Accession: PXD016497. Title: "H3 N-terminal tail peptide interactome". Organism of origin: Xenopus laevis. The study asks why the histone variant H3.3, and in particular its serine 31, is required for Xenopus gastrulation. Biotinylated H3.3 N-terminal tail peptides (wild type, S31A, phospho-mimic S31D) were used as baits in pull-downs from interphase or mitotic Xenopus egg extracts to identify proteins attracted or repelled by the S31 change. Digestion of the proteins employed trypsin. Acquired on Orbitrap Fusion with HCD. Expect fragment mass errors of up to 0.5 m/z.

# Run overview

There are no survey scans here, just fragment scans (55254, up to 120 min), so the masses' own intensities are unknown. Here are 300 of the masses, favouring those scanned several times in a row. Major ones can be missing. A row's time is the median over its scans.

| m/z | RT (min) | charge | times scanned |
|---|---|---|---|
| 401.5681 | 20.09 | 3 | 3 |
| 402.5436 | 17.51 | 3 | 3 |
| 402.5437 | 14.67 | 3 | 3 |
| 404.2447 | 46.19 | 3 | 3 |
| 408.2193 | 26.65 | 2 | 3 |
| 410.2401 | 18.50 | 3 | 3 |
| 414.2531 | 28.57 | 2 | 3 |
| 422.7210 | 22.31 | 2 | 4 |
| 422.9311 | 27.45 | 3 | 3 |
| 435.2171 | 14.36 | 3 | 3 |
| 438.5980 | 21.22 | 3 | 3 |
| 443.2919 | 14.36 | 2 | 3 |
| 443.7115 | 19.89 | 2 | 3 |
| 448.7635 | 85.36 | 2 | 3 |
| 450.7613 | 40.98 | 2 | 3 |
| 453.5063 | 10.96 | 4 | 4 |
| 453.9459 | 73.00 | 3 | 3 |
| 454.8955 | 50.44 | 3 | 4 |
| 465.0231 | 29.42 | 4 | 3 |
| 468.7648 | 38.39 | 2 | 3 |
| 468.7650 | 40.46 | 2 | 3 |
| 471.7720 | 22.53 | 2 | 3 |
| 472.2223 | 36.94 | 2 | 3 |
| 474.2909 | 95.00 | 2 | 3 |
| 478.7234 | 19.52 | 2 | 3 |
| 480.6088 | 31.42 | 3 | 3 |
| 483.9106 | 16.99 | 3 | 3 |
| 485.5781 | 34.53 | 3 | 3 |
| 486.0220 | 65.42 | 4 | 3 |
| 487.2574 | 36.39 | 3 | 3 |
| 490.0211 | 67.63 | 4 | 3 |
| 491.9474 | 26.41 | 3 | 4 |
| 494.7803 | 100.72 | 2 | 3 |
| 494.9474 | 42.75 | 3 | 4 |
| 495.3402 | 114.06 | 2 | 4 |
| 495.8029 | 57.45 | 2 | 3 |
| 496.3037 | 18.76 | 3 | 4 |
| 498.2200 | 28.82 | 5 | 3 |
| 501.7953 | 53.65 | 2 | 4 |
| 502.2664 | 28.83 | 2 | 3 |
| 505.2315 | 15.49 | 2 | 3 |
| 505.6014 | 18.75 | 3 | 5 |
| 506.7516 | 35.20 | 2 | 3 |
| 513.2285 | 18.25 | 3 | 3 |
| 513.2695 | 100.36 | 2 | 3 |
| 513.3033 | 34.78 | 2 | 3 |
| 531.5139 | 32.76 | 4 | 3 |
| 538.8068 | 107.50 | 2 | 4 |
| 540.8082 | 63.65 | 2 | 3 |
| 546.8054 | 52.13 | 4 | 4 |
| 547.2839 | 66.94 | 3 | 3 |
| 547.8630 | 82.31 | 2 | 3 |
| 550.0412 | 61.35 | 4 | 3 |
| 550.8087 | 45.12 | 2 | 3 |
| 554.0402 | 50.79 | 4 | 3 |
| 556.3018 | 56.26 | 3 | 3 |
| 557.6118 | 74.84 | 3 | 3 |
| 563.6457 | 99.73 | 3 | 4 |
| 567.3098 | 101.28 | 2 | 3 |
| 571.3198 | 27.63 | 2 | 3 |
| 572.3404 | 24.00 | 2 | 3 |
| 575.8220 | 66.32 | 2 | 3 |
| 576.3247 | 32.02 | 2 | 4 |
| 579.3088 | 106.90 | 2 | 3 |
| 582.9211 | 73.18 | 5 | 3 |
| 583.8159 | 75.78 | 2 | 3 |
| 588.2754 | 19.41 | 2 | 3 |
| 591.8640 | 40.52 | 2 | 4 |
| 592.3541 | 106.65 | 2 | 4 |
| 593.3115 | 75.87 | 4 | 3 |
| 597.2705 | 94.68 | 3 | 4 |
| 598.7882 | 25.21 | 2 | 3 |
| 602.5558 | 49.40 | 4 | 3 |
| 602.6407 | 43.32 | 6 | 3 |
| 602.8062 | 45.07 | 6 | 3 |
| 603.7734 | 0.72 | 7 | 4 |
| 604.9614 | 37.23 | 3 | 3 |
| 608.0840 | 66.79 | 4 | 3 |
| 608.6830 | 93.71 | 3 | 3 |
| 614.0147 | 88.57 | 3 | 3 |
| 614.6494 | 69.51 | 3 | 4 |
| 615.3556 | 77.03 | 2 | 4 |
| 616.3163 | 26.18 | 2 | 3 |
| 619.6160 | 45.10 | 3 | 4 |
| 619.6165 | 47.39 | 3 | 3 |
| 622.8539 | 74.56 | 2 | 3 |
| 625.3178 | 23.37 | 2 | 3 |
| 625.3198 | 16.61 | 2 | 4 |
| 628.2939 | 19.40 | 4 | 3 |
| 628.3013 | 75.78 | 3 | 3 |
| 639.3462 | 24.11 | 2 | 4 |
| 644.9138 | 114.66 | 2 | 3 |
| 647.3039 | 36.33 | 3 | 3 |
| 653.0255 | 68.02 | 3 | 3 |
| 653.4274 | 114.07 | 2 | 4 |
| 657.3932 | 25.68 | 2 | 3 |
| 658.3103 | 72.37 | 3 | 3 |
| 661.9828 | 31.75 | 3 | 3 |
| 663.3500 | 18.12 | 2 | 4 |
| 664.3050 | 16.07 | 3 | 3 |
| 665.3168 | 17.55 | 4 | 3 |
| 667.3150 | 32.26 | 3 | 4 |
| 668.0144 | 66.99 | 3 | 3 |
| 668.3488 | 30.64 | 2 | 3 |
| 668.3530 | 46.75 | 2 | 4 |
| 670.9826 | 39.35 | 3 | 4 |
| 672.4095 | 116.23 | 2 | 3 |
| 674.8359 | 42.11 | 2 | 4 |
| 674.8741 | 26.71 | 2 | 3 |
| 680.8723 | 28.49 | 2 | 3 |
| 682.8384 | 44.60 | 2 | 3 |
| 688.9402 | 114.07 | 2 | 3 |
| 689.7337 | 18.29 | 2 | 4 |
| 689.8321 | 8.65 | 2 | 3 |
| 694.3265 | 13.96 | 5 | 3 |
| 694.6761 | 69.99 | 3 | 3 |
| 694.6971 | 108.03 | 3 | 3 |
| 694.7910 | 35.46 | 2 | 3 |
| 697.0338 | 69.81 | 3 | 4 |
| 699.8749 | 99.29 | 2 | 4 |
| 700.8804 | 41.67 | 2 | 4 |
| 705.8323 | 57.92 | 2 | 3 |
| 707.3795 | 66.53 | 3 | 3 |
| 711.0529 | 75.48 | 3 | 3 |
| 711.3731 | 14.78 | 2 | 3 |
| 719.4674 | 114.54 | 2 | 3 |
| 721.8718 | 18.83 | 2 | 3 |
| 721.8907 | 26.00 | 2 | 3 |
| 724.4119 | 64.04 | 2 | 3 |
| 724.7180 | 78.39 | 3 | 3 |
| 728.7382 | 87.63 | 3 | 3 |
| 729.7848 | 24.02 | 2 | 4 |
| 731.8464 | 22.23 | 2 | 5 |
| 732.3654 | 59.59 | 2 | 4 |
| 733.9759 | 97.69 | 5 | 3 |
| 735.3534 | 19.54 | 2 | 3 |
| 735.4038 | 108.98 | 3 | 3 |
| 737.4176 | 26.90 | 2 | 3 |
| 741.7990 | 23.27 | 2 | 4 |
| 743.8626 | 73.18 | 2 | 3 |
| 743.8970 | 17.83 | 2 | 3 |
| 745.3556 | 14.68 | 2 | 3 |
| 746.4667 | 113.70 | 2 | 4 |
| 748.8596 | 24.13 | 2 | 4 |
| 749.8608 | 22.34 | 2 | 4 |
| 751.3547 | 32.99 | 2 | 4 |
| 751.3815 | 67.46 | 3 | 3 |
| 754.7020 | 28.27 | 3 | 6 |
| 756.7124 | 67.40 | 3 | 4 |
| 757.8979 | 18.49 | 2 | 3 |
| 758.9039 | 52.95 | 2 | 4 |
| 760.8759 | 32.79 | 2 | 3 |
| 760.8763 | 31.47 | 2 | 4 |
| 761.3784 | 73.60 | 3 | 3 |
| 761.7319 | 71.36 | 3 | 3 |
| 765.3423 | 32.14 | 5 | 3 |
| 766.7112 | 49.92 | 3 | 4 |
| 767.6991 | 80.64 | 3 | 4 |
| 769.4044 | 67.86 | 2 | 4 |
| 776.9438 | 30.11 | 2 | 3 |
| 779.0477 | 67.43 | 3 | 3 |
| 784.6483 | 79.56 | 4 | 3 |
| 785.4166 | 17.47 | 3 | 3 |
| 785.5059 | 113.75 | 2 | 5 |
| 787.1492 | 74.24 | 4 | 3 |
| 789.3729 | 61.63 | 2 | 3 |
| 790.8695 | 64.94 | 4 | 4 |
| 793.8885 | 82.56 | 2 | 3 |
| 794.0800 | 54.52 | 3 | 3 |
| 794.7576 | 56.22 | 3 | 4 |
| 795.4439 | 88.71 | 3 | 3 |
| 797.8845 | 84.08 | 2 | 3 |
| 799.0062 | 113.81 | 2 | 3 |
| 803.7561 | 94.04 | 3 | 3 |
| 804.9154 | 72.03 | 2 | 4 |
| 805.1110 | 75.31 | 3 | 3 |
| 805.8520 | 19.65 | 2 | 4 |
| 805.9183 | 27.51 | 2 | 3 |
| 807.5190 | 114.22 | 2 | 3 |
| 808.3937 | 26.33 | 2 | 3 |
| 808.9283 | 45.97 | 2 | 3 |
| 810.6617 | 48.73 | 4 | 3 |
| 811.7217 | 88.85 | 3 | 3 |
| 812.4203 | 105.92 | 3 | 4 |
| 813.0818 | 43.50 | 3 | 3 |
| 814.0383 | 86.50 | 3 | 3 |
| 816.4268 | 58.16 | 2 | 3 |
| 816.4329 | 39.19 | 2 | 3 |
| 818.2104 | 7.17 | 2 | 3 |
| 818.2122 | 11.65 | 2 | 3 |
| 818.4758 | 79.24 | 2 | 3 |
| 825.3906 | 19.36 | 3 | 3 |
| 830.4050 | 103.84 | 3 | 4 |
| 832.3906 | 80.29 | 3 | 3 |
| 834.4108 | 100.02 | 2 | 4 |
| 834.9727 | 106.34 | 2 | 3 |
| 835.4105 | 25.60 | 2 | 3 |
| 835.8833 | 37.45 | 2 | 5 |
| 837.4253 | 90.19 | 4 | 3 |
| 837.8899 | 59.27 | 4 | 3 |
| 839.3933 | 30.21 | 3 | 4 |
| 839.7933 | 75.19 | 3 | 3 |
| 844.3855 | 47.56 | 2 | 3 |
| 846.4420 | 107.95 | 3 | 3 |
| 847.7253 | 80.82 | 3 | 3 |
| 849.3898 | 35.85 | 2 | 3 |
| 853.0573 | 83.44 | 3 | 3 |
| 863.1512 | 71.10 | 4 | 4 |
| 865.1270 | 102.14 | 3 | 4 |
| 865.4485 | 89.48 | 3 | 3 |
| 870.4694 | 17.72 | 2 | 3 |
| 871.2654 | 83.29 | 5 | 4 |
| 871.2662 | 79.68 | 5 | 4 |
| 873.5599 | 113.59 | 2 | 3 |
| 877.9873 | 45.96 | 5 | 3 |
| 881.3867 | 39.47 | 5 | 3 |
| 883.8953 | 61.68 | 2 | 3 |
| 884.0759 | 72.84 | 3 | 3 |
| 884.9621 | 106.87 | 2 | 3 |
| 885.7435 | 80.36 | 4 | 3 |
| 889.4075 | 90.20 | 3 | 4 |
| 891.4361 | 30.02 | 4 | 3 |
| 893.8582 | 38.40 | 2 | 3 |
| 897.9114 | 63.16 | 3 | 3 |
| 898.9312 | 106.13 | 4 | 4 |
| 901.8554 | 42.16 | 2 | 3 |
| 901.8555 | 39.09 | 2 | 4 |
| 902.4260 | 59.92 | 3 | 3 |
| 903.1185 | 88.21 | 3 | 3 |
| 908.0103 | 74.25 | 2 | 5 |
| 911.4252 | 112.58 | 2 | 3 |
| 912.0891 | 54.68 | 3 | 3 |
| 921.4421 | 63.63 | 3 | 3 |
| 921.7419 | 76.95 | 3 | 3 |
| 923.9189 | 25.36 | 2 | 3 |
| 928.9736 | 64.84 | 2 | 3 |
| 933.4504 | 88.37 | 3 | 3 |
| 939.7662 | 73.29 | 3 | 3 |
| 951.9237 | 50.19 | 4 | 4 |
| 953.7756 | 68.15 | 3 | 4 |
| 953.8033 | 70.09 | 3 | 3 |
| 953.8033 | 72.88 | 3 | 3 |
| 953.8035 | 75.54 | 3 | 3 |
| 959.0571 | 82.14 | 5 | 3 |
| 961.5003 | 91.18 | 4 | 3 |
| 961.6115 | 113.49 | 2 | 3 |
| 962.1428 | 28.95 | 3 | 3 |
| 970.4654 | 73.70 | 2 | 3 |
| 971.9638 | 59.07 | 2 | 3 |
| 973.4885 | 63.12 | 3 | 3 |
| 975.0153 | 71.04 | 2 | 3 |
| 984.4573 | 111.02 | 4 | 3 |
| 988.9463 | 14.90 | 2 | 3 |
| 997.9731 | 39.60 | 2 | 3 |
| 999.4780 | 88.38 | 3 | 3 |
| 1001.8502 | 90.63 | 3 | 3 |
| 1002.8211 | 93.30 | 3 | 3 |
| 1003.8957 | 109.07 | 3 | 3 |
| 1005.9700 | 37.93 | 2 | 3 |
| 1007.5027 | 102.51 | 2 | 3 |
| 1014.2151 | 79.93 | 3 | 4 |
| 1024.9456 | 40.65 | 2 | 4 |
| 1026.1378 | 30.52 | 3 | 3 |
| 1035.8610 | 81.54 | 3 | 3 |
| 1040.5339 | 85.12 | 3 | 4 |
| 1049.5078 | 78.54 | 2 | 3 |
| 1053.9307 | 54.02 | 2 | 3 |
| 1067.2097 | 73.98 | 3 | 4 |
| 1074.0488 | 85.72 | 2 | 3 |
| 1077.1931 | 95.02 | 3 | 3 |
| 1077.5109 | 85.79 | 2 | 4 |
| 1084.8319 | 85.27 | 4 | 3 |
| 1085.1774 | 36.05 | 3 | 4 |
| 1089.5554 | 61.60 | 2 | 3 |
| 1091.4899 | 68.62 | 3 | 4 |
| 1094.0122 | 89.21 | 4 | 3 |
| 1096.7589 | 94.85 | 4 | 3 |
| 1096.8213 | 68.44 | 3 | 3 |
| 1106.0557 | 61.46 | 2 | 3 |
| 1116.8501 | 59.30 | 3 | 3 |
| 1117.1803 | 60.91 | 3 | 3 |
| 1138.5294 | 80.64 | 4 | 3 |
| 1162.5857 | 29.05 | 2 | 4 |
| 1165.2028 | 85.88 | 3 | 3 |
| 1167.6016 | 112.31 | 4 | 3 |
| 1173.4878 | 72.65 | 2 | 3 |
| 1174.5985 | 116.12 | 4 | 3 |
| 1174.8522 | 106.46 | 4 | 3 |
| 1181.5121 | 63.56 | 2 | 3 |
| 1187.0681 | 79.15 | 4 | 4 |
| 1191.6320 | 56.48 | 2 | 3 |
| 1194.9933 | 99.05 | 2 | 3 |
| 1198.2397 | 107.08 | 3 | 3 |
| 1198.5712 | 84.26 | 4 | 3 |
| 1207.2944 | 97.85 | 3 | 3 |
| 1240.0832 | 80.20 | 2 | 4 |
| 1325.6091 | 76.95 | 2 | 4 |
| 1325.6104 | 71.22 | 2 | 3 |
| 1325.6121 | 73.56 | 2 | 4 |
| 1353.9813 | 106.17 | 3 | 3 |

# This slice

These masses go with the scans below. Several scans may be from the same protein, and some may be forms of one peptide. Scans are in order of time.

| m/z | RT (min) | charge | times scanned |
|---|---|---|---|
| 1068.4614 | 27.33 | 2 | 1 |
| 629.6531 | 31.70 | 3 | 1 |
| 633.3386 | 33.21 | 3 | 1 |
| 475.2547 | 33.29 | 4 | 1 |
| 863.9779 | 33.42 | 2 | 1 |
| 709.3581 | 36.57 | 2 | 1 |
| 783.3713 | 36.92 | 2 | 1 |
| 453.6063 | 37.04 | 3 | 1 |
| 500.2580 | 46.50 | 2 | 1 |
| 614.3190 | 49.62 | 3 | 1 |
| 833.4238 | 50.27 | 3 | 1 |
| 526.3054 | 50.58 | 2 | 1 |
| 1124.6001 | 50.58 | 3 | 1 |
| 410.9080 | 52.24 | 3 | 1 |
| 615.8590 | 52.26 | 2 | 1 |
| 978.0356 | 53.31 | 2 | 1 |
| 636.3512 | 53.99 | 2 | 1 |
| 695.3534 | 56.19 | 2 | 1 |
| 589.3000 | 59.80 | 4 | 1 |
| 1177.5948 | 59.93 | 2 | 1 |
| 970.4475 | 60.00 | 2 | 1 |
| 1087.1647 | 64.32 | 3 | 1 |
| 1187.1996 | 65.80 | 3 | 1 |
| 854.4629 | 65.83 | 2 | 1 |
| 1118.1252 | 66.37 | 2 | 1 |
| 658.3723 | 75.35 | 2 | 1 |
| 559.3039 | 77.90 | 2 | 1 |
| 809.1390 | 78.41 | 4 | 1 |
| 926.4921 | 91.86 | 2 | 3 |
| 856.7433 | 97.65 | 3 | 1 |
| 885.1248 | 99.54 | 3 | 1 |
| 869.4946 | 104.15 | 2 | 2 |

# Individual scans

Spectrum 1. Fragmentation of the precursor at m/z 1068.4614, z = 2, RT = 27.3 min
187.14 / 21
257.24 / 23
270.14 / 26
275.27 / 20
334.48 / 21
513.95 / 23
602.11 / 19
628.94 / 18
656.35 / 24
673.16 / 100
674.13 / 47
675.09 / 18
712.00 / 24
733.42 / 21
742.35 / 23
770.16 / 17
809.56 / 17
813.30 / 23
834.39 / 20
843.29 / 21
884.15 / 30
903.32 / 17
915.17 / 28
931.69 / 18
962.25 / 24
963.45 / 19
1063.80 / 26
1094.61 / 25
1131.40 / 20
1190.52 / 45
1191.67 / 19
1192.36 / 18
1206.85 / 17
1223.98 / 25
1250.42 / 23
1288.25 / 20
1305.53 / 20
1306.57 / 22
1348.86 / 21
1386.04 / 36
Peak labels:
- b2, 187.14
- y2-H2O, 257.24
- y2, 275.27
- y6-NH3, 656.35
- y6, 673.16
- y6 13C, 674.13
- b8-H2O, 813.30
- y8, 931.69
- y11, 1190.52
- y11 13C, 1191.67
- y12, 1305.53
- a13, 1306.57
Assignment: VSGETEDLDGDSEEPSDVQK
Confidence: 90%
Source protein: ADP-ribose glycohydrolase MACROD2 (macrod2, Q6PAV8)

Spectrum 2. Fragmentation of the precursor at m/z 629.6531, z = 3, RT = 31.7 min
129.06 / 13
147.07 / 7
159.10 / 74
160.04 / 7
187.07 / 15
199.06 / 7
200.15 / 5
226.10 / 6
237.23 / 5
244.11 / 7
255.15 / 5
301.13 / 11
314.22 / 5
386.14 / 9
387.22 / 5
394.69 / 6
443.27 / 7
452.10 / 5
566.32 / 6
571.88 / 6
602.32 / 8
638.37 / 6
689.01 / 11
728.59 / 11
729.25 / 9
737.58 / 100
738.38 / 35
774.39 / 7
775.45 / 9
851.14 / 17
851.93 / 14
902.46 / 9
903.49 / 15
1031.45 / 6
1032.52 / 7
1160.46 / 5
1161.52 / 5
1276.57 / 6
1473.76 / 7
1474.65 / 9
Peak labels:
- y1-H2O, 129.06
- y1, 147.07
- a2, 159.10
- b2, 187.07
- b3-H2O, 226.10
- b3, 244.11
- b4, 301.13
- a5, 386.14
- y10-H2O 2+, 571.88
- y5, 602.32
- y11 2+, 638.37
- y12 2+, 689.01
- b15 2+ or y13-H2O 2+, 728.59
- y13 2+, 737.58
- y7, 774.39
- y16 2+, 851.14
- y8, 902.46
- y9, 1031.45
- y10, 1160.46
- y13, 1473.76
Assignment: SVGGIPTDEEQATGLERK
Confidence: 99%
Source protein: Cytochrome c oxidase subunit 5B, mitochondrial (cox5b.2.L, Q6INN4)

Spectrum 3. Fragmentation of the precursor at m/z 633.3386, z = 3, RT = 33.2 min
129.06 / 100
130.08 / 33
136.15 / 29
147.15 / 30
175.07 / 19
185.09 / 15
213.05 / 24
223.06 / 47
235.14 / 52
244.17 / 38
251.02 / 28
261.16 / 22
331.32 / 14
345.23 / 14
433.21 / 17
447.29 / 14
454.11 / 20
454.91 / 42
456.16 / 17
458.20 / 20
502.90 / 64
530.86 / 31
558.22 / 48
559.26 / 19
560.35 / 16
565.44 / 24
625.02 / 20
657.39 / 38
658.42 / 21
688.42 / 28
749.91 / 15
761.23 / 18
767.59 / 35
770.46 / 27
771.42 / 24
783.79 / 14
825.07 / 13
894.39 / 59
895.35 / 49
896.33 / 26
Peak labels:
- y1-H2O, 129.06
- imm Y, 136.15
- y1, 147.15
- a2, 223.06
- b2, 251.02
- y2, 261.16
- y9 2+, 502.90
- y5, 558.22
- y5 13C, 559.26
- y11 2+, 625.02
- y6, 657.39
- y6 13C, 658.42
- y7, 770.46
- b8, 894.39
Assignment: SYLGTKEDPHIVPSINK
Confidence: 99%
Source protein: Cytochrome c oxidase subunit 5B, mitochondrial (cox5b.2.L, Q6INN4)

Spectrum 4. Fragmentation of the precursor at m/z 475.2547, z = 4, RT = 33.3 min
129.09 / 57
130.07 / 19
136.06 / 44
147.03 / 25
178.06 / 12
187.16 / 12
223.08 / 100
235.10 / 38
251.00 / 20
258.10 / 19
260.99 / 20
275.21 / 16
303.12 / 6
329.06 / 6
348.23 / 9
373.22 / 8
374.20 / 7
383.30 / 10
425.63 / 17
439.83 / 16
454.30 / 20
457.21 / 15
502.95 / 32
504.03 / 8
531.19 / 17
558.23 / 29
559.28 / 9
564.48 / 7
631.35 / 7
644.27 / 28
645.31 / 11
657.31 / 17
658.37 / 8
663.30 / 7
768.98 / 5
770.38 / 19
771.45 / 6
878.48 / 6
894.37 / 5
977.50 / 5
Same neutral mass as scan 3, in a different charge state and at about the same time. Shared peaks include that scan's b2, b8, y1, y2, y5, y6, y7 and y9 2+.
Peak labels:
- y1-H2O, 129.09
- imm Y, 136.06
- y1, 147.03
- a2, 223.08
- b2, 251.00
- y2, 260.99
- y8 3+, 303.12
- y6 2+, 329.06
- y8 2+, 454.30
- y9 2+, 502.95
- y5, 558.23
- y5 13C, 559.28
- y6, 657.31
- y6 13C, 658.37
- y7, 770.38
- y7 13C, 771.45
- b8, 894.37
Assignment: SYLGTKEDPHIVPSINK
Confidence: 99%
Source protein: Cytochrome c oxidase subunit 5B, mitochondrial (cox5b.2.L, Q6INN4)

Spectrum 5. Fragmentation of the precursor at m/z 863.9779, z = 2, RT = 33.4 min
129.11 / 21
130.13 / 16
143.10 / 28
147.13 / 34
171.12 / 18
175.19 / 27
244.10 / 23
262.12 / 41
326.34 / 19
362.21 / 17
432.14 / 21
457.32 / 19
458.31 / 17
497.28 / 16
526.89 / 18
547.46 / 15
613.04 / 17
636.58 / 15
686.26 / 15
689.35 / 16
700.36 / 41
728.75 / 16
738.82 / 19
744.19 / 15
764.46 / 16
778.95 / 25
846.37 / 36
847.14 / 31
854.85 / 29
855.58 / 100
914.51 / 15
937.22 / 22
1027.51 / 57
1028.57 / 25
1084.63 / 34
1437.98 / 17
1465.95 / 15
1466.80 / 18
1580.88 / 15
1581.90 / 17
Peak labels:
- y1-H2O, 129.11
- a2, 143.10
- y1, 147.13
- b2, 171.12
- y2-H2O, 244.10
- y2, 262.12
- y4, 432.14
- b5, 457.32
- y13 2+, 686.26
- y7, 700.36
- y15 2+, 778.95
- p-H2O 2+, 854.85
- b9, 914.51
- b10, 1027.51
- b10 13C, 1028.57
- b11, 1084.63
- b15, 1465.95
- b16, 1580.88
- b16 13C, 1581.90
Assignment: AVANTLRTSLGPNGLDK
Confidence: 99%
Source protein: T-complex protein 1 subunit epsilon (XELAEV_18000429mg, A0A974GZ61)

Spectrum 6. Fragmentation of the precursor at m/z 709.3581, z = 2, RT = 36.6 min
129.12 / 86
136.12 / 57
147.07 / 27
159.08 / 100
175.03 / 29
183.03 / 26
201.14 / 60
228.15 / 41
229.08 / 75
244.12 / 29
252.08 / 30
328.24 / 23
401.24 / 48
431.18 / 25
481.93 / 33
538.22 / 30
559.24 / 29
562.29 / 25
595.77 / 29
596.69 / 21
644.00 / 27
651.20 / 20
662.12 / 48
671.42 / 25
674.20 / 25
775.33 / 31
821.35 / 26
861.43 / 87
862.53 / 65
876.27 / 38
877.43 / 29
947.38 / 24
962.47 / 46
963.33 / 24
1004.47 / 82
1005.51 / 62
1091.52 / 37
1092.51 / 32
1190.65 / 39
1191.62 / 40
Peak labels:
- b2, 129.12
- y1, 147.07
- imm W, 159.08
- b3, 228.15
- y11 2+, 595.77
- y6, 662.12
- y7, 775.33
- y8, 876.27
- y9, 947.38
- y10, 1004.47
- y10 13C, 1005.51
- y11, 1190.65
Assignment: GAVWGATINNDATK
Confidence: 99%
Source protein: Serine-threonine kinase receptor-associated protein (XELAEV_18016577mg, A0A974HS18)

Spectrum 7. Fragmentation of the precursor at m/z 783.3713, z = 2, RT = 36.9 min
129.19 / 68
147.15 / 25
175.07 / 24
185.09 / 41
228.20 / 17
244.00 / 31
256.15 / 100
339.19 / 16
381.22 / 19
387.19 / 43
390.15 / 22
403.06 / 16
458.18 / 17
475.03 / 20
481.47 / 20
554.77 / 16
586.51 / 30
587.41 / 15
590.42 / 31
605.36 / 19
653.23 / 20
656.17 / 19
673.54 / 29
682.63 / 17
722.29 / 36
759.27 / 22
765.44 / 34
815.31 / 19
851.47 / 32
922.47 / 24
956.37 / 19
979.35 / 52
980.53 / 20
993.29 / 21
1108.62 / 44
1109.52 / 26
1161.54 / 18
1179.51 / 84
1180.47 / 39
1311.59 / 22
Peak labels:
- y1, 175.07
- b2, 185.09
- a3 or y2-H2O, 228.20
- b3, 256.15
- b4, 387.19
- y4, 390.15
- b5, 458.18
- y9-H2O 2+, 481.47
- y10 2+, 554.77
- y11 2+, 590.42
- y7, 722.29
- y8, 851.47
- y9, 979.35
- y9 13C, 980.53
- y10, 1108.62
- y10 13C, 1109.52
- y11-H2O, 1161.54
- y11, 1179.51
- y11 13C, 1180.47
Assignment: [+42.0106]-AAAMAEQEGFKGSAR
Confidence: 99%
Source protein: Golgi to ER traffic protein 4 homolog (XELAEV_18045275mg, A0A974H449)

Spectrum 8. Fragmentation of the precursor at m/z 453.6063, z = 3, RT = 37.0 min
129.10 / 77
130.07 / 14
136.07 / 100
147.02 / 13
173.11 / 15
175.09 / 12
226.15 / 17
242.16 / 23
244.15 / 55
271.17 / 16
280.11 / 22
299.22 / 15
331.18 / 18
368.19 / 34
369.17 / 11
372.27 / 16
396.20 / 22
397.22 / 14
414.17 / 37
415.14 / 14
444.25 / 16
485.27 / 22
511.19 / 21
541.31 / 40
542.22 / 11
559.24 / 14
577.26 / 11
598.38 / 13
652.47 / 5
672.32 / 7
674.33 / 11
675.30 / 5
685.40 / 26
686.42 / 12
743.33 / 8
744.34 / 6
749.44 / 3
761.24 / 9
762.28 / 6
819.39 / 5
Peak labels:
- y1-H2O, 129.10
- imm Y, 136.07
- y1, 147.02
- y2-H2O, 226.15
- y2, 244.15
- a3, 271.17
- b3, 299.22
- y3 or b7-H2O 2+, 372.27
- b4-H2O, 396.20
- b4, 414.17
- b4 13C, 415.14
- y4, 485.27
- b5, 511.19
- y5, 598.38
- b6, 674.33
- b6 13C, 675.30
- y6, 685.40
- y6 13C, 686.42
- b7-H2O, 743.33
- b7, 761.24
Assignment: KGLDPYSILKPK
Confidence: 98%
Source protein: Cytochrome c oxidase subunit 5B, mitochondrial (cox5b.2.L, Q6INN4)

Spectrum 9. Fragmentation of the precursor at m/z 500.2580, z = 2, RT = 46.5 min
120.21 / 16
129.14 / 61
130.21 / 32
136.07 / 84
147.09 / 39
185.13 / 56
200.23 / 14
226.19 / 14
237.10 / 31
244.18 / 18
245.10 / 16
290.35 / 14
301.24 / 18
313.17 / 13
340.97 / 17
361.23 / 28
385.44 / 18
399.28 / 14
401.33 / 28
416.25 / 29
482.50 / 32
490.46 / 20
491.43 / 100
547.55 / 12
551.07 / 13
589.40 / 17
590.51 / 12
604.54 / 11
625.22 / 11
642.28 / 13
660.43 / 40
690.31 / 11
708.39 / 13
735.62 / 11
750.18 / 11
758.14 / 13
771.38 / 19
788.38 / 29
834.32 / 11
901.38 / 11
Peak labels:
- y1-H2O, 129.14
- y1, 147.09
- b2, 226.19
- y4, 490.46
- p-H2O 2+, 491.43
- y5, 589.40
- b6, 625.22
- y6, 660.43
Assignment: QPNAVDVEK
Confidence: 80%
Lower-ranked matches: none of these, 20%
Source protein: Ski-like protein (skil.L, A0A1L8GA38), if the peptide is right

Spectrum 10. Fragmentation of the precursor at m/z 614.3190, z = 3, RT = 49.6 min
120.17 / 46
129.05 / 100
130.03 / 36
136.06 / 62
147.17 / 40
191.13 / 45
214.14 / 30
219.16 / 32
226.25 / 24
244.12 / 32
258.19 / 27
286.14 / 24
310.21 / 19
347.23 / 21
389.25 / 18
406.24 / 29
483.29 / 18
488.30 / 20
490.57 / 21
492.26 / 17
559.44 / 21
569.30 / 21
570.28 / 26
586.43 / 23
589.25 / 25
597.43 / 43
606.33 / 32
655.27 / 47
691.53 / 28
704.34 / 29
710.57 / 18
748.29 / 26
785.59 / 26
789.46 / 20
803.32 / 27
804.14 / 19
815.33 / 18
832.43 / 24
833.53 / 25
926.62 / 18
Peak labels:
- imm F, 120.17
- y1-H2O, 129.05
- y1, 147.17
- a2, 191.13
- b2, 219.16
- y2-NH3, 258.19
- b3, 347.23
- b10 2+, 569.30
- y5, 589.25
- y10 2+, 597.43
- y12 2+, 691.53
- y6, 704.34
- y13 2+, 748.29
- y7-NH3, 815.33
- y7, 832.43
Assignment: AFQISTDFVQDSKVQK
Confidence: 99%
Source protein: Vitellogenin-A1 (LOC108714181, A0A1L8GLM1)

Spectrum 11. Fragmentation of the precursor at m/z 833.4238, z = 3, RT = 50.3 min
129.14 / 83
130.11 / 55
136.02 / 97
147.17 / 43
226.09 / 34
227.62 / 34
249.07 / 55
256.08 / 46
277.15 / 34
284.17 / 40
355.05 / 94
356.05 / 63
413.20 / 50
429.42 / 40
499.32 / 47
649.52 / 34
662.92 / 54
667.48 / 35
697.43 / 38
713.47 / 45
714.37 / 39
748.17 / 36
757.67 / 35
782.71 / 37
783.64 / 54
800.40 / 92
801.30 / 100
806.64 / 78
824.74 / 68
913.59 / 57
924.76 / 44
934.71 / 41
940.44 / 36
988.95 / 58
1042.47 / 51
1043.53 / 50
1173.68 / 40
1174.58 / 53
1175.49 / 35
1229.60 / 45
Peak labels:
- y1-H2O, 129.14
- imm Y, 136.02
- y1, 147.17
- b2, 277.15
- y7, 713.47
- y8, 800.40
- y9, 913.59
- y17 2+, 940.44
- y10, 1042.47
- b10, 1173.68
Assignment: IYDLNKPEAEPWEISGHTSAIK
Confidence: 90%
Source protein: Serine-threonine kinase receptor-associated protein (XELAEV_18016577mg, A0A974HS18)

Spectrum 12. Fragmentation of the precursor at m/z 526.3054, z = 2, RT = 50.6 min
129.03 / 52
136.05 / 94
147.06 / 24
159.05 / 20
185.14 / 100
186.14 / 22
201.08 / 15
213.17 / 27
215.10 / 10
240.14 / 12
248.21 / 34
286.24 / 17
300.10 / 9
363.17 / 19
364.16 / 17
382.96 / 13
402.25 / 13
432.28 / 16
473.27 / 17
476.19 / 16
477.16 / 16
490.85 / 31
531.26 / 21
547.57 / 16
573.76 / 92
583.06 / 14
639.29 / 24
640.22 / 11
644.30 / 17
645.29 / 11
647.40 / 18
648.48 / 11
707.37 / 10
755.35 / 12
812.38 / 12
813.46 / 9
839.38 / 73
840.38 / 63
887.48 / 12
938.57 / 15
Peak labels:
- y1-H2O, 129.03
- imm Y, 136.05
- y1, 147.06
- a2, 185.14
- b2, 213.17
- y2, 248.21
- b3, 300.10
- y3, 363.17
- y4, 476.19
- y5, 639.29
- y5 13C, 640.22
- y7, 839.38
- b8-H2O, 887.48
- y8, 938.57
Assignment: LVSLYLDTK
Confidence: 99%
Source protein: a variant or close relative of PCI domain-containing protein (psmd11.L, A0A974BWF1)

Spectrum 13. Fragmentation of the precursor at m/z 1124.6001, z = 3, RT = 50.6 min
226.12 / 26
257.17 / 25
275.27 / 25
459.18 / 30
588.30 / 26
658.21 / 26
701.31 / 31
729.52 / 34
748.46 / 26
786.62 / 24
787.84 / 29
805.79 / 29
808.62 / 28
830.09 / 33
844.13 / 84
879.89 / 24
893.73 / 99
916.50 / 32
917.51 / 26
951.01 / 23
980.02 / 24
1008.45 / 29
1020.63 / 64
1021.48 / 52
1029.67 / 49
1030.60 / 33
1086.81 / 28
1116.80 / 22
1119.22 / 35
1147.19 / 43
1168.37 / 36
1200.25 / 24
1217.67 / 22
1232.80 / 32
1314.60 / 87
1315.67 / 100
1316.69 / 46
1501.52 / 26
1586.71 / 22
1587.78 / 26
Peak labels:
- b2, 257.17
- y2, 275.27
- y4, 459.18
- y5, 588.30
- y6, 701.31
- b13 2+, 729.52
- b15 2+, 808.62
- b16 2+, 844.13
- b17 2+, 893.73
- y8, 916.50
- b18 2+, 951.01
- b9, 1020.63
- b9 13C, 1021.48
- b20 2+, 1029.67
- y11, 1217.67
- y12, 1314.60
- y15, 1586.71
- a15, 1587.78
Assignment: KKPTPIQLNPNPEGTAVNGTPTAETNLEALQK
Confidence: 90%
Source protein: Dual specificity mitogen-activated protein kinase kinase 1 (map2k1, Q05116)

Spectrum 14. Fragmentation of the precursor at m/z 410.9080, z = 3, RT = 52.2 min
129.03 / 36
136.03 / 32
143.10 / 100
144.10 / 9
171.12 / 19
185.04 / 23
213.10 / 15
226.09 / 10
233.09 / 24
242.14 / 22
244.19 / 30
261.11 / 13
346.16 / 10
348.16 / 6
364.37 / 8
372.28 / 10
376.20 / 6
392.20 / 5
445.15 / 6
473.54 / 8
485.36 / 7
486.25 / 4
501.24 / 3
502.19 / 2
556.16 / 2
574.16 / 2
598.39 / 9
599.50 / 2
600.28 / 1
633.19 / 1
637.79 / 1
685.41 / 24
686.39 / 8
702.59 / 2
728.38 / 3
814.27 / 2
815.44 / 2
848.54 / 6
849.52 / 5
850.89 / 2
Compared with scan 8, this peptide measures about 128.09 Da lighter. Recurring here: scan 8's y2, y4, y5 and y6. Shifted by that mass: that scan's b3 to 171.12 (b2 here).
Peak labels:
- y1-H2O, 129.03
- imm Y, 136.03
- a2, 143.10
- b2, 171.12
- y2-H2O, 226.09
- y2, 244.19
- y3, 372.28
- y8 2+, 473.54
- y4, 485.36
- y5, 598.39
- y5 13C, 599.50
- y6, 685.41
- y6 13C, 686.39
- b7-H2O, 728.38
- y7, 848.54
Assignment: GLDPYSILKPK
Confidence: 99%
Source protein: Cytochrome c oxidase subunit 5B, mitochondrial (cox5b.2.L, Q6INN4)

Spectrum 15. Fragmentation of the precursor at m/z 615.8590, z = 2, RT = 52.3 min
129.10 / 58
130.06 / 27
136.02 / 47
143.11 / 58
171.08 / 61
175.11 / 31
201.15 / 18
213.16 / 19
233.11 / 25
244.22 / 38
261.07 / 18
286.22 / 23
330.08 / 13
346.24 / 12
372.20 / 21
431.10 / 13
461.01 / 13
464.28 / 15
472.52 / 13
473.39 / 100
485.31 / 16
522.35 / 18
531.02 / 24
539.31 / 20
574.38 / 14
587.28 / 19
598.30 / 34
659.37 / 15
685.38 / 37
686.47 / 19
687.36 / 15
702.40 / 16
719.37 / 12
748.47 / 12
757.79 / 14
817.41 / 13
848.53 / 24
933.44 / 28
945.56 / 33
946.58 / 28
Same neutral mass as scan 14, at another charge and at about the same time. The peaks in common include scan 14's b2, y2, y3, y4, y5, y6, y7 and y8 2+.
Peak labels:
- y1-H2O, 129.10
- imm Y, 136.02
- a2, 143.11
- b2, 171.08
- y2, 244.22
- b3, 286.22
- y3, 372.20
- y8 2+, 473.39
- y4, 485.31
- y9 2+, 531.02
- y10 2+, 587.28
- y5, 598.30
- y6, 685.38
- y6 13C, 686.47
- y7, 848.53
- y8, 945.56
Assignment: GLDPYSILKPK
Confidence: 99%
Source protein: Cytochrome c oxidase subunit 5B, mitochondrial (cox5b.2.L, Q6INN4)

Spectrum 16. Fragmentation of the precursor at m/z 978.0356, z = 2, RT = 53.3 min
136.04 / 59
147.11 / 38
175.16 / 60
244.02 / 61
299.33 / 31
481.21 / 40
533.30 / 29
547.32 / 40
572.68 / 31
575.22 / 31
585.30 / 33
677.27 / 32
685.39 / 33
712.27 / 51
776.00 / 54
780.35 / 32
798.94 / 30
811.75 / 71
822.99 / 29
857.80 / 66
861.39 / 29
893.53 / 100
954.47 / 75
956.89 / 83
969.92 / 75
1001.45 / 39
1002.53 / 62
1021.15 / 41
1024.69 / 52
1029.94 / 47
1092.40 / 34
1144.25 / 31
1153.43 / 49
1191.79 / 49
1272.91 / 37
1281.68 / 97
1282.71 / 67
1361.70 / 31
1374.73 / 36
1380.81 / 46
Peak labels:
- imm Y, 136.04
- y1, 175.16
- a6, 547.32
- b6, 575.22
- y6, 677.27
- y14 2+, 776.00
- y15 2+, 811.75
- y9, 1024.69
- y10, 1153.43
- y11, 1281.68
- y11 13C, 1282.71
- y12, 1380.81
Assignment: LGYAGIVKEISFGTTKDR
Confidence: 90%
Source protein: T-complex protein 1 subunit epsilon (XELAEV_18000429mg, A0A974GZ61)

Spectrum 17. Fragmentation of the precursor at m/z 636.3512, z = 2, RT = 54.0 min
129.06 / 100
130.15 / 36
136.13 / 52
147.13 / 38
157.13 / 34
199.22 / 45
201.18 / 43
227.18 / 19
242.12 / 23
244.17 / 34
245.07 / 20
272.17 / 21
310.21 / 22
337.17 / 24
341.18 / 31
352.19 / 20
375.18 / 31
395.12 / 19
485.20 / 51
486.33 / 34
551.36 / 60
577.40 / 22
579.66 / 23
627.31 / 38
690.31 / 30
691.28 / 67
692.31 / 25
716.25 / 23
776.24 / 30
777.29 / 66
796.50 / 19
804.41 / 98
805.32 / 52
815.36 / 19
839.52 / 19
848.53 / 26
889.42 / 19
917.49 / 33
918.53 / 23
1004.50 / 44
Peak labels:
- y1-H2O, 157.13
- b4-H2O, 337.17
- y3, 375.18
- y10 2+, 551.36
- y5, 577.40
- y11 2+, 579.66
- p-H2O 2+, 627.31
- y6, 691.28
- y6 13C, 692.31
- y7, 804.41
- y7 13C, 805.32
- y8, 917.49
- y8 13C, 918.53
- y9, 1004.50
Assignment: IGPSILNSDLSR
Confidence: 99%
Source protein: Ribulose-phosphate 3-epimerase (rpe.S, Q640W5)

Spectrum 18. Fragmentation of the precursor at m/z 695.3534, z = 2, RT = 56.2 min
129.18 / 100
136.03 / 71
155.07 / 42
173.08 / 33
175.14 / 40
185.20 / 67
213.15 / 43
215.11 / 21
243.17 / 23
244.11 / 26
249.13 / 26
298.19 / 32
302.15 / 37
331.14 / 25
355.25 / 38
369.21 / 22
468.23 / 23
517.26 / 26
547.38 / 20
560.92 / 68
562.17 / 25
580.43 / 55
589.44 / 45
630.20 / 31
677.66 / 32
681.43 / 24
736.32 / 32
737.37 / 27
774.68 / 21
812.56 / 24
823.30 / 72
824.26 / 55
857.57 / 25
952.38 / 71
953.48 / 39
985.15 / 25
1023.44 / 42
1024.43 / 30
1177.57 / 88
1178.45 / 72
Peak labels:
- y1, 175.14
- a2, 185.20
- b2, 213.15
- y10 2+, 560.92
- y11 2+, 589.44
- y6, 736.32
- y7, 823.30
- y8, 952.38
- y8 13C, 953.48
- y9, 1023.44
- y9 13C, 1024.43
- y11, 1177.57
- y11 13C, 1178.45
Assignment: VLGPAESDDFLAR
Confidence: 99%
Source protein: UBR-type domain-containing protein (XELAEV_18037980mg, A0A974HB40)

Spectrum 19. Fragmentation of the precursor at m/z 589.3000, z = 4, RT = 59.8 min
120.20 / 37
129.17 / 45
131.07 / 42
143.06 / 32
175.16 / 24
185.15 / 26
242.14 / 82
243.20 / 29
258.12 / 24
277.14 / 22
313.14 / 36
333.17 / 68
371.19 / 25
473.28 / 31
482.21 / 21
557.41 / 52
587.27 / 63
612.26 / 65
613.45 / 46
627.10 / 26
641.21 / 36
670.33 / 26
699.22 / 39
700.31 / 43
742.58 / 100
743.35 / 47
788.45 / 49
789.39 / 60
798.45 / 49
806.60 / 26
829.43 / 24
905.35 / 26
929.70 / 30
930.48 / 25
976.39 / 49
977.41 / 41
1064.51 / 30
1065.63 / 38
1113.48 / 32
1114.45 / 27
Peak labels:
- b2, 242.14
- b3, 313.14
- y2, 333.17
- y9 2+, 557.41
- b6, 612.26
- y11 2+, 670.33
- y12 2+, 699.22
- y13 2+, 742.58
- y14 2+, 806.60
- y7, 905.35
- y16 2+, 929.70
- y8, 976.39
- y9, 1113.48
- y9 13C, 1114.45
Assignment: LQAALDMQSGIIHAAEEKDWK
Confidence: 99%
Source protein: PCI domain-containing protein (psmd11.L, A0A974BWF1)

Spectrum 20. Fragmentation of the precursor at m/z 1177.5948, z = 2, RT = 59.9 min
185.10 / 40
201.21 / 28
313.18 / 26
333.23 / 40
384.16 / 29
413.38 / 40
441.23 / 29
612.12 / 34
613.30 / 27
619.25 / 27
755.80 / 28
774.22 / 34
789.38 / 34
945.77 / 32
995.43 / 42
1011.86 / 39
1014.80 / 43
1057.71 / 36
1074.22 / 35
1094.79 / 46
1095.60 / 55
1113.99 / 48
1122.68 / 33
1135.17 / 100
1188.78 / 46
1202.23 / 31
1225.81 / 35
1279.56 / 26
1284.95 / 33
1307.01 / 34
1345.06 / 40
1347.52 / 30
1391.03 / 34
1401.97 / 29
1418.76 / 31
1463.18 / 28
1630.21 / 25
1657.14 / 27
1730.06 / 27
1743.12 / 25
Same neutral mass as scan 19, in a different charge state and at about the same time. The peaks in common include that scan's b3, b6 and y2.
Peak labels:
- b3, 313.18
- y2, 333.23
- b4, 384.16
- b6, 612.12
- b19 2+, 1011.86
- y15, 1743.12
Assignment: LQAALDMQSGIIHAAEEKDWK
Confidence: 90%
Source protein: PCI domain-containing protein (psmd11.L, A0A974BWF1)

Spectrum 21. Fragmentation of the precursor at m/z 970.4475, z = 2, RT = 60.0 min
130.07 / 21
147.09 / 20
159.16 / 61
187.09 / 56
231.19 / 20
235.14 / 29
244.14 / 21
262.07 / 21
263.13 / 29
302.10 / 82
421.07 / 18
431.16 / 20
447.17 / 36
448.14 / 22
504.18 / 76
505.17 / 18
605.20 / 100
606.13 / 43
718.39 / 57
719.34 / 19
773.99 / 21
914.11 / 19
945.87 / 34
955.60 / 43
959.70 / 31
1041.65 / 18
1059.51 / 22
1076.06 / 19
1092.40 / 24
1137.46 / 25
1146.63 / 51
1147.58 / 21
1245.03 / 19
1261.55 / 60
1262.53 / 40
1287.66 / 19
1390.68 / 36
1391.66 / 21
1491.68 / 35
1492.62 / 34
Peak labels:
- y1-NH3, 130.07
- y1, 147.09
- a2, 159.16
- b2, 187.09
- y2-H2O, 244.14
- y2, 262.07
- b3, 302.10
- a4, 421.07
- b4-H2O, 431.16
- y4, 447.17
- y5, 504.18
- y5 13C, 505.17
- y6, 605.20
- y6 13C, 606.13
- y7, 718.39
- y7 13C, 719.34
- y10, 1059.51
- b10-NH3, 1092.40
- y11, 1146.63
- y11 13C, 1147.58
- y12, 1261.55
- y12 13C, 1262.53
- y13, 1390.68
- y13 13C, 1391.66
- y14, 1491.68
- y14 13C, 1492.62
Assignment: SVDFTEDSNNLLTGGQDK
Confidence: 99%
Source protein: Serine-threonine kinase receptor-associated protein (XELAEV_18016577mg, A0A974HS18)

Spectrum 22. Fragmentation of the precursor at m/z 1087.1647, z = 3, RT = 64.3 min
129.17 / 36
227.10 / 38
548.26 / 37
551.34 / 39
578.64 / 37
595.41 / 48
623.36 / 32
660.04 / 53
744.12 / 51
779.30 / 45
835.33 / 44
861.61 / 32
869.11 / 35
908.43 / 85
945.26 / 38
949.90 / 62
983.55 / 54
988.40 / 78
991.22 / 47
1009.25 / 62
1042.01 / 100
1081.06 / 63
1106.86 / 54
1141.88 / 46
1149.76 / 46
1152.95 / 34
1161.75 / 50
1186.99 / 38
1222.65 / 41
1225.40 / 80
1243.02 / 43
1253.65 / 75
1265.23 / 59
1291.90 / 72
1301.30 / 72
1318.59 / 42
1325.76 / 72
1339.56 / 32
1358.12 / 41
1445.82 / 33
Peak labels:
- b10 2+, 595.41
- b5, 623.36
- y6 or b11 2+, 660.04
- b13 2+, 744.12
- b14 2+, 779.30
- b7, 835.33
- b16 2+, 908.43
- b19 2+, 1042.01
- b20 2+, 1106.86
- b21 2+, 1141.88
- b11, 1318.59
Assignment: KEDLHPDQPEEPAAEEPAVEATESIEQVGD
Confidence: 90%
Source protein: Gamma-synuclein (sncg.S, Q7SYT8)

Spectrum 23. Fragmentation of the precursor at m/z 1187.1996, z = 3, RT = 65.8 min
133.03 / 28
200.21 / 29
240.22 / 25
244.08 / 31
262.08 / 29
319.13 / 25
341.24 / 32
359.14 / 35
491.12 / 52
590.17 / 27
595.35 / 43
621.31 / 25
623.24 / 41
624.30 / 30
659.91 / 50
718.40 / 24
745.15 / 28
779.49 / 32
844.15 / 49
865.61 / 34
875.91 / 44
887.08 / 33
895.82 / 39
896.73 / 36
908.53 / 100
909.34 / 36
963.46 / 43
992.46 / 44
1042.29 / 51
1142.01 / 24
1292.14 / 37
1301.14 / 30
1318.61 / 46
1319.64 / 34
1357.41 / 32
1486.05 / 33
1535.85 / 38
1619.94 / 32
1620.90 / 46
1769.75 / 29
Relative to scan 22, the neutral mass is about 300.10 Da heavier. The peaks in common include that scan's b5, b10 2+, b11, b14 2+, b16 2+, b19 2+ and b21 2+.
Peak labels:
- y1, 133.03
- b2-H2O, 240.22
- b4 2+ or y2-H2O, 244.08
- y2, 262.08
- y3, 319.13
- y5, 491.12
- y6, 590.17
- b10 2+, 595.35
- b5, 623.24
- b11 2+, 659.91
- y7, 718.40
- b14 2+, 779.49
- b15 2+, 844.15
- b16 2+, 908.53
- b8, 963.46
- b18 2+, 992.46
- b19 2+, 1042.29
- b21 2+, 1142.01
- b11, 1318.61
- b11 13C, 1319.64
- b25 2+, 1357.41
- b27 2+, 1486.05
Assignment: KEDLHPDQPEEPAAEEPAVEATESIEQVGDGEN
Confidence: 99%
Source protein: Gamma-synuclein (sncg.S, Q7SYT8)

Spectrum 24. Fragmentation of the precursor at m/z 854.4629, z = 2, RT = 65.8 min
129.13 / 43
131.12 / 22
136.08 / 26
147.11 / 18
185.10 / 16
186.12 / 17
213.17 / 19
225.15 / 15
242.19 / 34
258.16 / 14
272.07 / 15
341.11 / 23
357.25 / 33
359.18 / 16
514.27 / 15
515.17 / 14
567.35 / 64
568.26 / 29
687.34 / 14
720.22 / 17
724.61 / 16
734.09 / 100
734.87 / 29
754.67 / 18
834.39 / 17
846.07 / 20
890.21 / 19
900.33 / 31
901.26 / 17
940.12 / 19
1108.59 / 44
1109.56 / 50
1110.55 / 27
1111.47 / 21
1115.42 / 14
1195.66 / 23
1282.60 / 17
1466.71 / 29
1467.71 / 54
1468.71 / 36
Peak labels:
- y1-H2O, 129.13
- y1, 147.11
- b2-NH3, 225.15
- b2 or y2-H2O, 242.19
- y3, 357.25
- y5, 567.35
- y5 13C, 568.26
- y14 2+, 734.09
- y10, 1108.59
- y11, 1195.66
- y12, 1282.60
- y14, 1466.71
Assignment: LQPSSSPDTLDPLPIK
Confidence: 90%
Source protein: Ataxin-2 isoform X1 (atxn2.S, A0A8J0UAB1)

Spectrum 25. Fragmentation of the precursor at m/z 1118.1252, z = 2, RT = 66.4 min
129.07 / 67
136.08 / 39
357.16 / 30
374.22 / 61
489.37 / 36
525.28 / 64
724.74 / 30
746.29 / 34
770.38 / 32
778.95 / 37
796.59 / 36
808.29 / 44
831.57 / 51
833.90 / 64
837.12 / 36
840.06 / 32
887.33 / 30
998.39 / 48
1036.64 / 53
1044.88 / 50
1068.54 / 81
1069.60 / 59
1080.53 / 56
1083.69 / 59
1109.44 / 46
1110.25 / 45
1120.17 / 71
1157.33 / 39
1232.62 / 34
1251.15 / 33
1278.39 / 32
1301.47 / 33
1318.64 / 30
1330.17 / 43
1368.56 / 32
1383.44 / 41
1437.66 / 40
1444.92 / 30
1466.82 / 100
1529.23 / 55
Peak labels:
- a1, 129.07
- imm Y, 136.08
- y3, 374.22
- y4, 489.37
- b13-H2O 2+ or b13-NH3 2+, 724.74
- y7, 770.38
- b10, 1068.54
- b10 13C, 1069.60
- p-H2O 2+, 1109.44
- b12, 1318.64
- y12, 1383.44
Assignment: RVLAIAVETDYSFPLADKVK
Confidence: 90%
Source protein: 60S acidic ribosomal protein P0 (rplp0.L, A0A974E0X9)

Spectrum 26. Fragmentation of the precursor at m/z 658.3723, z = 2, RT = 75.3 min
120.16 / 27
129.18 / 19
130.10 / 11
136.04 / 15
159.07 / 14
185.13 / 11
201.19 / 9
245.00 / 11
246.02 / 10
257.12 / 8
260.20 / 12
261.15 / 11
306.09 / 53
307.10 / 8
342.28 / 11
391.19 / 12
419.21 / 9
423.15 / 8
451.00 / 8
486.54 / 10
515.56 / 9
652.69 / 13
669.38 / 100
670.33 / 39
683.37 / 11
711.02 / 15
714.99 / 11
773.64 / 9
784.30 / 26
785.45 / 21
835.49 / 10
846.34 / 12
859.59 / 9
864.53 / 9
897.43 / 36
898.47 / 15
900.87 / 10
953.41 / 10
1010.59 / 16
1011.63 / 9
Peak labels: -
Assignment: no peptide assigned

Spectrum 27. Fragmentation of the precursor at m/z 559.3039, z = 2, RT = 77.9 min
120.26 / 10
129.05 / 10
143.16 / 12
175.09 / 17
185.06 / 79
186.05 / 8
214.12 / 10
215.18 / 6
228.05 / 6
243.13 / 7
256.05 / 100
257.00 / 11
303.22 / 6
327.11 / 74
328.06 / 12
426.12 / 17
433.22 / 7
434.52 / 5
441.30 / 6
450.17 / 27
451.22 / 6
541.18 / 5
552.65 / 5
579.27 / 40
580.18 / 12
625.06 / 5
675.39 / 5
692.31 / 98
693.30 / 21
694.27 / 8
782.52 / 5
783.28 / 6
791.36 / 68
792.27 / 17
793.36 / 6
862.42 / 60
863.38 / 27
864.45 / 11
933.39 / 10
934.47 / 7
Peak labels:
- y1, 175.09
- b2, 185.06
- a3, 228.05
- b3, 256.05
- y2, 303.22
- b4, 327.11
- b5, 426.12
- y3-NH3, 433.22
- y3, 450.17
- y3 13C, 451.22
- y4, 579.27
- y4 13C, 580.18
- y5-NH3, 675.39
- y5, 692.31
- y5 13C, 693.30
- y6, 791.36
- y6 13C, 792.27
- y7, 862.42
- y7 13C, 863.38
- y8, 933.39
- y8 13C, 934.47
Assignment: [+42.0106]-AAAAVIEFQR
Confidence: 99%
Source protein: PCI domain-containing protein (psmd11.L, A0A974BWF1)

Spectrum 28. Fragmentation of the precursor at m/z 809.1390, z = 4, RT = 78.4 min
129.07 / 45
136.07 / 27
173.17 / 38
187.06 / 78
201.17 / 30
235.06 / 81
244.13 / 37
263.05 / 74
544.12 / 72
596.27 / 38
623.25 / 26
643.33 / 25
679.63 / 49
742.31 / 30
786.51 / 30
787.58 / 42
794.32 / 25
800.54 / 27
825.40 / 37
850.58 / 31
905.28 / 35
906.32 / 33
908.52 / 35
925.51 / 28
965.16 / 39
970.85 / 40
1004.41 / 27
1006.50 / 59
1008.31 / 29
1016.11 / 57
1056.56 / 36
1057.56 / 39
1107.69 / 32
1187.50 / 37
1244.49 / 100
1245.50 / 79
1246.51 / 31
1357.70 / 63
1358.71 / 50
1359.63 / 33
Peak labels:
- y1-H2O, 129.07
- y2-NH3, 201.17
- a2, 235.06
- b2, 263.05
- y5, 596.27
- y11 2+, 623.25
- y14 2+, 786.51
- y16 2+, 850.58
- b8, 905.28
- y8, 925.51
- y18 2+, 965.16
- b9, 1004.41
- y9, 1056.56
- y10, 1187.50
- y11, 1244.49
- y11 13C, 1245.50
- y12, 1357.70
- y12 13C, 1358.71
Assignment: MMVDKDGQVTVTNDGATILGMMDVDHQIAK
Confidence: 90%
Source protein: a variant or close relative of T-complex protein 1 subunit epsilon (XELAEV_18000429mg, A0A974GZ61)

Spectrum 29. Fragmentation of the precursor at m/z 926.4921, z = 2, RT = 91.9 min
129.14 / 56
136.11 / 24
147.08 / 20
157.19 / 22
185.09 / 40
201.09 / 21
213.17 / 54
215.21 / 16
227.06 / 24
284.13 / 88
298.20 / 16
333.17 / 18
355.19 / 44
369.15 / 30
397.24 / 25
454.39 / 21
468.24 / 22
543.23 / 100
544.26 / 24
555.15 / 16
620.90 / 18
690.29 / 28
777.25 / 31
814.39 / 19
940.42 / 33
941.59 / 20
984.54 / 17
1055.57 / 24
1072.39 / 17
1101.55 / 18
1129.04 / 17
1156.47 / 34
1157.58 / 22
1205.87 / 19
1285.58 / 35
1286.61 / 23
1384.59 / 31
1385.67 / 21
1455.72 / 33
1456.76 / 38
Peak labels:
- y1-H2O, 129.14
- imm Y, 136.11
- y1, 147.08
- a2, 185.09
- b2, 213.17
- b3, 284.13
- y3, 333.17
- a4, 369.15
- b4, 397.24
- b5, 468.24
- y5, 543.23
- y5 13C, 544.26
- y6, 690.29
- y7, 777.25
- y8, 940.42
- y8 13C, 941.59
- y9, 1055.57
- y10, 1156.47
- y10 13C, 1157.58
- y11, 1285.58
- y11 13C, 1286.61
- y12, 1384.59
- y12 13C, 1385.67
- y13, 1455.72
Assignment: VLAIAVETDYSFPLADK
Confidence: 99%
Source protein: 60S acidic ribosomal protein P0 (rplp0.L, A0A974E0X9)

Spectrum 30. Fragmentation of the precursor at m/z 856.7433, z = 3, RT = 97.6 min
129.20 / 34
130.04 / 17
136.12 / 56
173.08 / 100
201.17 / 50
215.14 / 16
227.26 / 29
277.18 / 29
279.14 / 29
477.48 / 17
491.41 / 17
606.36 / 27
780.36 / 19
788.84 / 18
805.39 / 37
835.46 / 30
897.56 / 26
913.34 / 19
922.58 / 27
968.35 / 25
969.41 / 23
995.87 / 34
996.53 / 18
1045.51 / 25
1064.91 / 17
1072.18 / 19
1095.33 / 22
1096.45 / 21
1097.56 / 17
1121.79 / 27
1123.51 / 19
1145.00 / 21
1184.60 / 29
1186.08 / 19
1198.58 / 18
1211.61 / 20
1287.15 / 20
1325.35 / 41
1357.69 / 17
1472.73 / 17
Peak labels:
- y1-H2O, 129.20
- imm Y, 136.12
- a2, 173.08
- b2, 201.17
- y12 2+, 606.36
- y8, 805.39
- y17-H2O 2+, 913.34
- y17 2+, 922.58
- y9, 968.35
- y18 2+, 995.87
- y19 2+, 1045.51
- b19-H2O 2+ or b19-NH3 2+, 1095.33
- b20-H2O 2+, 1123.51
- y21 2+, 1184.60
- y12 or b22 2+, 1211.61
- y13, 1325.35
- b11, 1357.69
- y14 or b12, 1472.73
Assignment: SIYDVFELEFNDGAYSLKDGTGK
Confidence: 99%
Source protein: Fascin (FSCN1, Q6AZJ6)

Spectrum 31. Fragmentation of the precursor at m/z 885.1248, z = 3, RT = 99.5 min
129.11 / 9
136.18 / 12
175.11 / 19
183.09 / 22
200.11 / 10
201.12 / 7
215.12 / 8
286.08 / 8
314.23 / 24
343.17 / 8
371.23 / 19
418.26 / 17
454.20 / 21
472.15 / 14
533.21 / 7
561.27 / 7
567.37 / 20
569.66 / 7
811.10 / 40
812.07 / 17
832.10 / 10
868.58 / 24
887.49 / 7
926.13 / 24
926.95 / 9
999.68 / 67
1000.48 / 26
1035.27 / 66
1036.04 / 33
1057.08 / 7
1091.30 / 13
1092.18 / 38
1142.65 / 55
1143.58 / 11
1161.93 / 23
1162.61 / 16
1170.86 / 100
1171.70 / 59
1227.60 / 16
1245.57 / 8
Peak labels:
- imm Y, 136.18
- y1, 175.11
- b2-H2O, 183.09
- b2, 201.12
- b3, 314.23
- a4, 343.17
- b4, 371.23
- y3, 418.26
- b5-H2O, 454.20
- b5, 472.15
- y4, 533.21
- b6-H2O, 567.37
- y13 2+, 811.10
- y14 2+, 868.58
- y7, 887.49
- y15 2+, 926.13
- y16 2+, 999.68
- y17 2+, 1035.27
- y20 2+, 1170.86
- y21 2+ or y10-NH3, 1227.60
Assignment: [+42.0106]-SALGTLAFDDYGRPFIIIKDQDR
Confidence: 99%
Source protein: a variant or close relative of T-complex protein 1 subunit epsilon (XELAEV_18000429mg, A0A974GZ61)

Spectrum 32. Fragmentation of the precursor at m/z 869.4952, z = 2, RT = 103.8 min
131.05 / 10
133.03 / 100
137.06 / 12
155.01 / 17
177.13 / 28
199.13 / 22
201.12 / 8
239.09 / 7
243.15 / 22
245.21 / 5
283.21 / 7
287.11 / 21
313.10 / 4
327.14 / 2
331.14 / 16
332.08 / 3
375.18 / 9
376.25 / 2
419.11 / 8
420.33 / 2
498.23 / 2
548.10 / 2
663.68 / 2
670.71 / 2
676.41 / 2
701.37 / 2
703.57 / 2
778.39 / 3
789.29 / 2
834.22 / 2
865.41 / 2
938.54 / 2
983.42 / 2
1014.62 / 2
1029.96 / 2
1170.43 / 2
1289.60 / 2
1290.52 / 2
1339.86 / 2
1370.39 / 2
Peak labels: -
Assignment: unassigned

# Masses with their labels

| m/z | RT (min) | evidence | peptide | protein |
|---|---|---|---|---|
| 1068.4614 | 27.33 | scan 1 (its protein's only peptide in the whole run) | VSGETEDLDGDSEEPSDVQK | macrod2 (rests on one peptide) |
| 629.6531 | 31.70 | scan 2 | SVGGIPTDEEQATGLERK | cox5b.2.L |
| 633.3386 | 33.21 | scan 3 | SYLGTKEDPHIVPSINK | cox5b.2.L |
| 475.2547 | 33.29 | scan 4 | SYLGTKEDPHIVPSINK | cox5b.2.L |
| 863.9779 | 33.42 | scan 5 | AVANTLRTSLGPNGLDK | T-complex protein 1 subunit epsilon (A0A974GZ61) |
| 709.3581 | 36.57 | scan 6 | GAVWGATINNDATK | Serine-threonine kinase receptor-associated protein (A0A974HS18) |
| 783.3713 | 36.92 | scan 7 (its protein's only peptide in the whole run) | [+42.0106]-AAAMAEQEGFKGSAR | Golgi to ER traffic protein 4 homolog (A0A974H449) (rests on one peptide) |
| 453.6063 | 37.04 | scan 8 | KGLDPYSILKPK | cox5b.2.L |
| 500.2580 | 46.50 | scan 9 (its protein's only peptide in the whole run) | QPNAVDVEK (uncertain) | skil.L, if the peptide is right (rests on one peptide) |
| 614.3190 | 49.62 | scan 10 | AFQISTDFVQDSKVQK | Vitellogenin-A1 (A0A1L8GLM1) |
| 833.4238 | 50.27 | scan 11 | IYDLNKPEAEPWEISGHTSAIK | Serine-threonine kinase receptor-associated protein (A0A974HS18) |
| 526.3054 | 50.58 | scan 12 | LVSLYLDTK | a variant or close relative of psmd11.L |
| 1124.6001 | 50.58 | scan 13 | KKPTPIQLNPNPEGTAVNGTPTAETNLEALQK | map2k1 |
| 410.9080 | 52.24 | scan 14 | GLDPYSILKPK | cox5b.2.L |
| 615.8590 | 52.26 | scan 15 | GLDPYSILKPK | cox5b.2.L |
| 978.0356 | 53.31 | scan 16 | LGYAGIVKEISFGTTKDR | T-complex protein 1 subunit epsilon (A0A974GZ61) |
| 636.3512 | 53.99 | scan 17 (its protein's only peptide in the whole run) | IGPSILNSDLSR | rpe.S (rests on one peptide) |
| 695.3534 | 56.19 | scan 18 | VLGPAESDDFLAR | UBR-type domain-containing protein (A0A974HB40) |
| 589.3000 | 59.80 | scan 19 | LQAALDMQSGIIHAAEEKDWK | psmd11.L |
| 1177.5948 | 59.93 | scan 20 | LQAALDMQSGIIHAAEEKDWK | psmd11.L |
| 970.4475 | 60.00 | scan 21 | SVDFTEDSNNLLTGGQDK | Serine-threonine kinase receptor-associated protein (A0A974HS18) |
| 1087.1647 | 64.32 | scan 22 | KEDLHPDQPEEPAAEEPAVEATESIEQVGD | sncg.S |
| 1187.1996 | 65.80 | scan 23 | KEDLHPDQPEEPAAEEPAVEATESIEQVGDGEN | sncg.S |
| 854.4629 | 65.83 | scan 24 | LQPSSSPDTLDPLPIK | atxn2.S |
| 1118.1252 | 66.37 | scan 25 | RVLAIAVETDYSFPLADKVK | rplp0.L |
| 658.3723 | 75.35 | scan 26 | not assigned | - |
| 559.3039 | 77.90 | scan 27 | [+42.0106]-AAAAVIEFQR | psmd11.L |
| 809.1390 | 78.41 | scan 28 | MMVDKDGQVTVTNDGATILGMMDVDHQIAK | a variant or close relative of T-complex protein 1 subunit epsilon (A0A974GZ61) |
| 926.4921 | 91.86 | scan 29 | VLAIAVETDYSFPLADK | rplp0.L |
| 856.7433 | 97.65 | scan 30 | SIYDVFELEFNDGAYSLKDGTGK | FSCN1 |
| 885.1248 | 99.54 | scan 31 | [+42.0106]-SALGTLAFDDYGRPFIIIKDQDR | a variant or close relative of T-complex protein 1 subunit epsilon (A0A974GZ61) |
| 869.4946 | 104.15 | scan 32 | not assigned | - |

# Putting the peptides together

- Scans 2, 3, 4, 8, 14 and 15: 4 peptides of Cytochrome c oxidase subunit 5B, mitochondrial (cox5b.2.L, Q6INN4). These scans cover residues 35-52 and 59-87 of its 131 residues.
- Scans 5, 16, 28 and 31: 4 peptides of T-complex protein 1 subunit epsilon (XELAEV_18000429mg, A0A974GZ61) or of its close relatives.
- Scans 6, 11 and 21: 3 peptides of Serine-threonine kinase receptor-associated protein (XELAEV_18016577mg, A0A974HS18). These scans cover residues 101-114, 146-163 and 167-188 of its 370 residues.
- Scans 12, 19, 20 and 27: 3 peptides of PCI domain-containing protein (psmd11.L, A0A974BWF1) or of its close relatives.
- Scans 22 and 23: 2 peptides of Gamma-synuclein (sncg.S, Q7SYT8). These scans cover residues 97-129 of its 129 residues.
- Scans 25 and 29: 2 peptides of 60S acidic ribosomal protein P0 (rplp0.L, A0A974E0X9). These scans cover residues 247-266 of its 314 residues.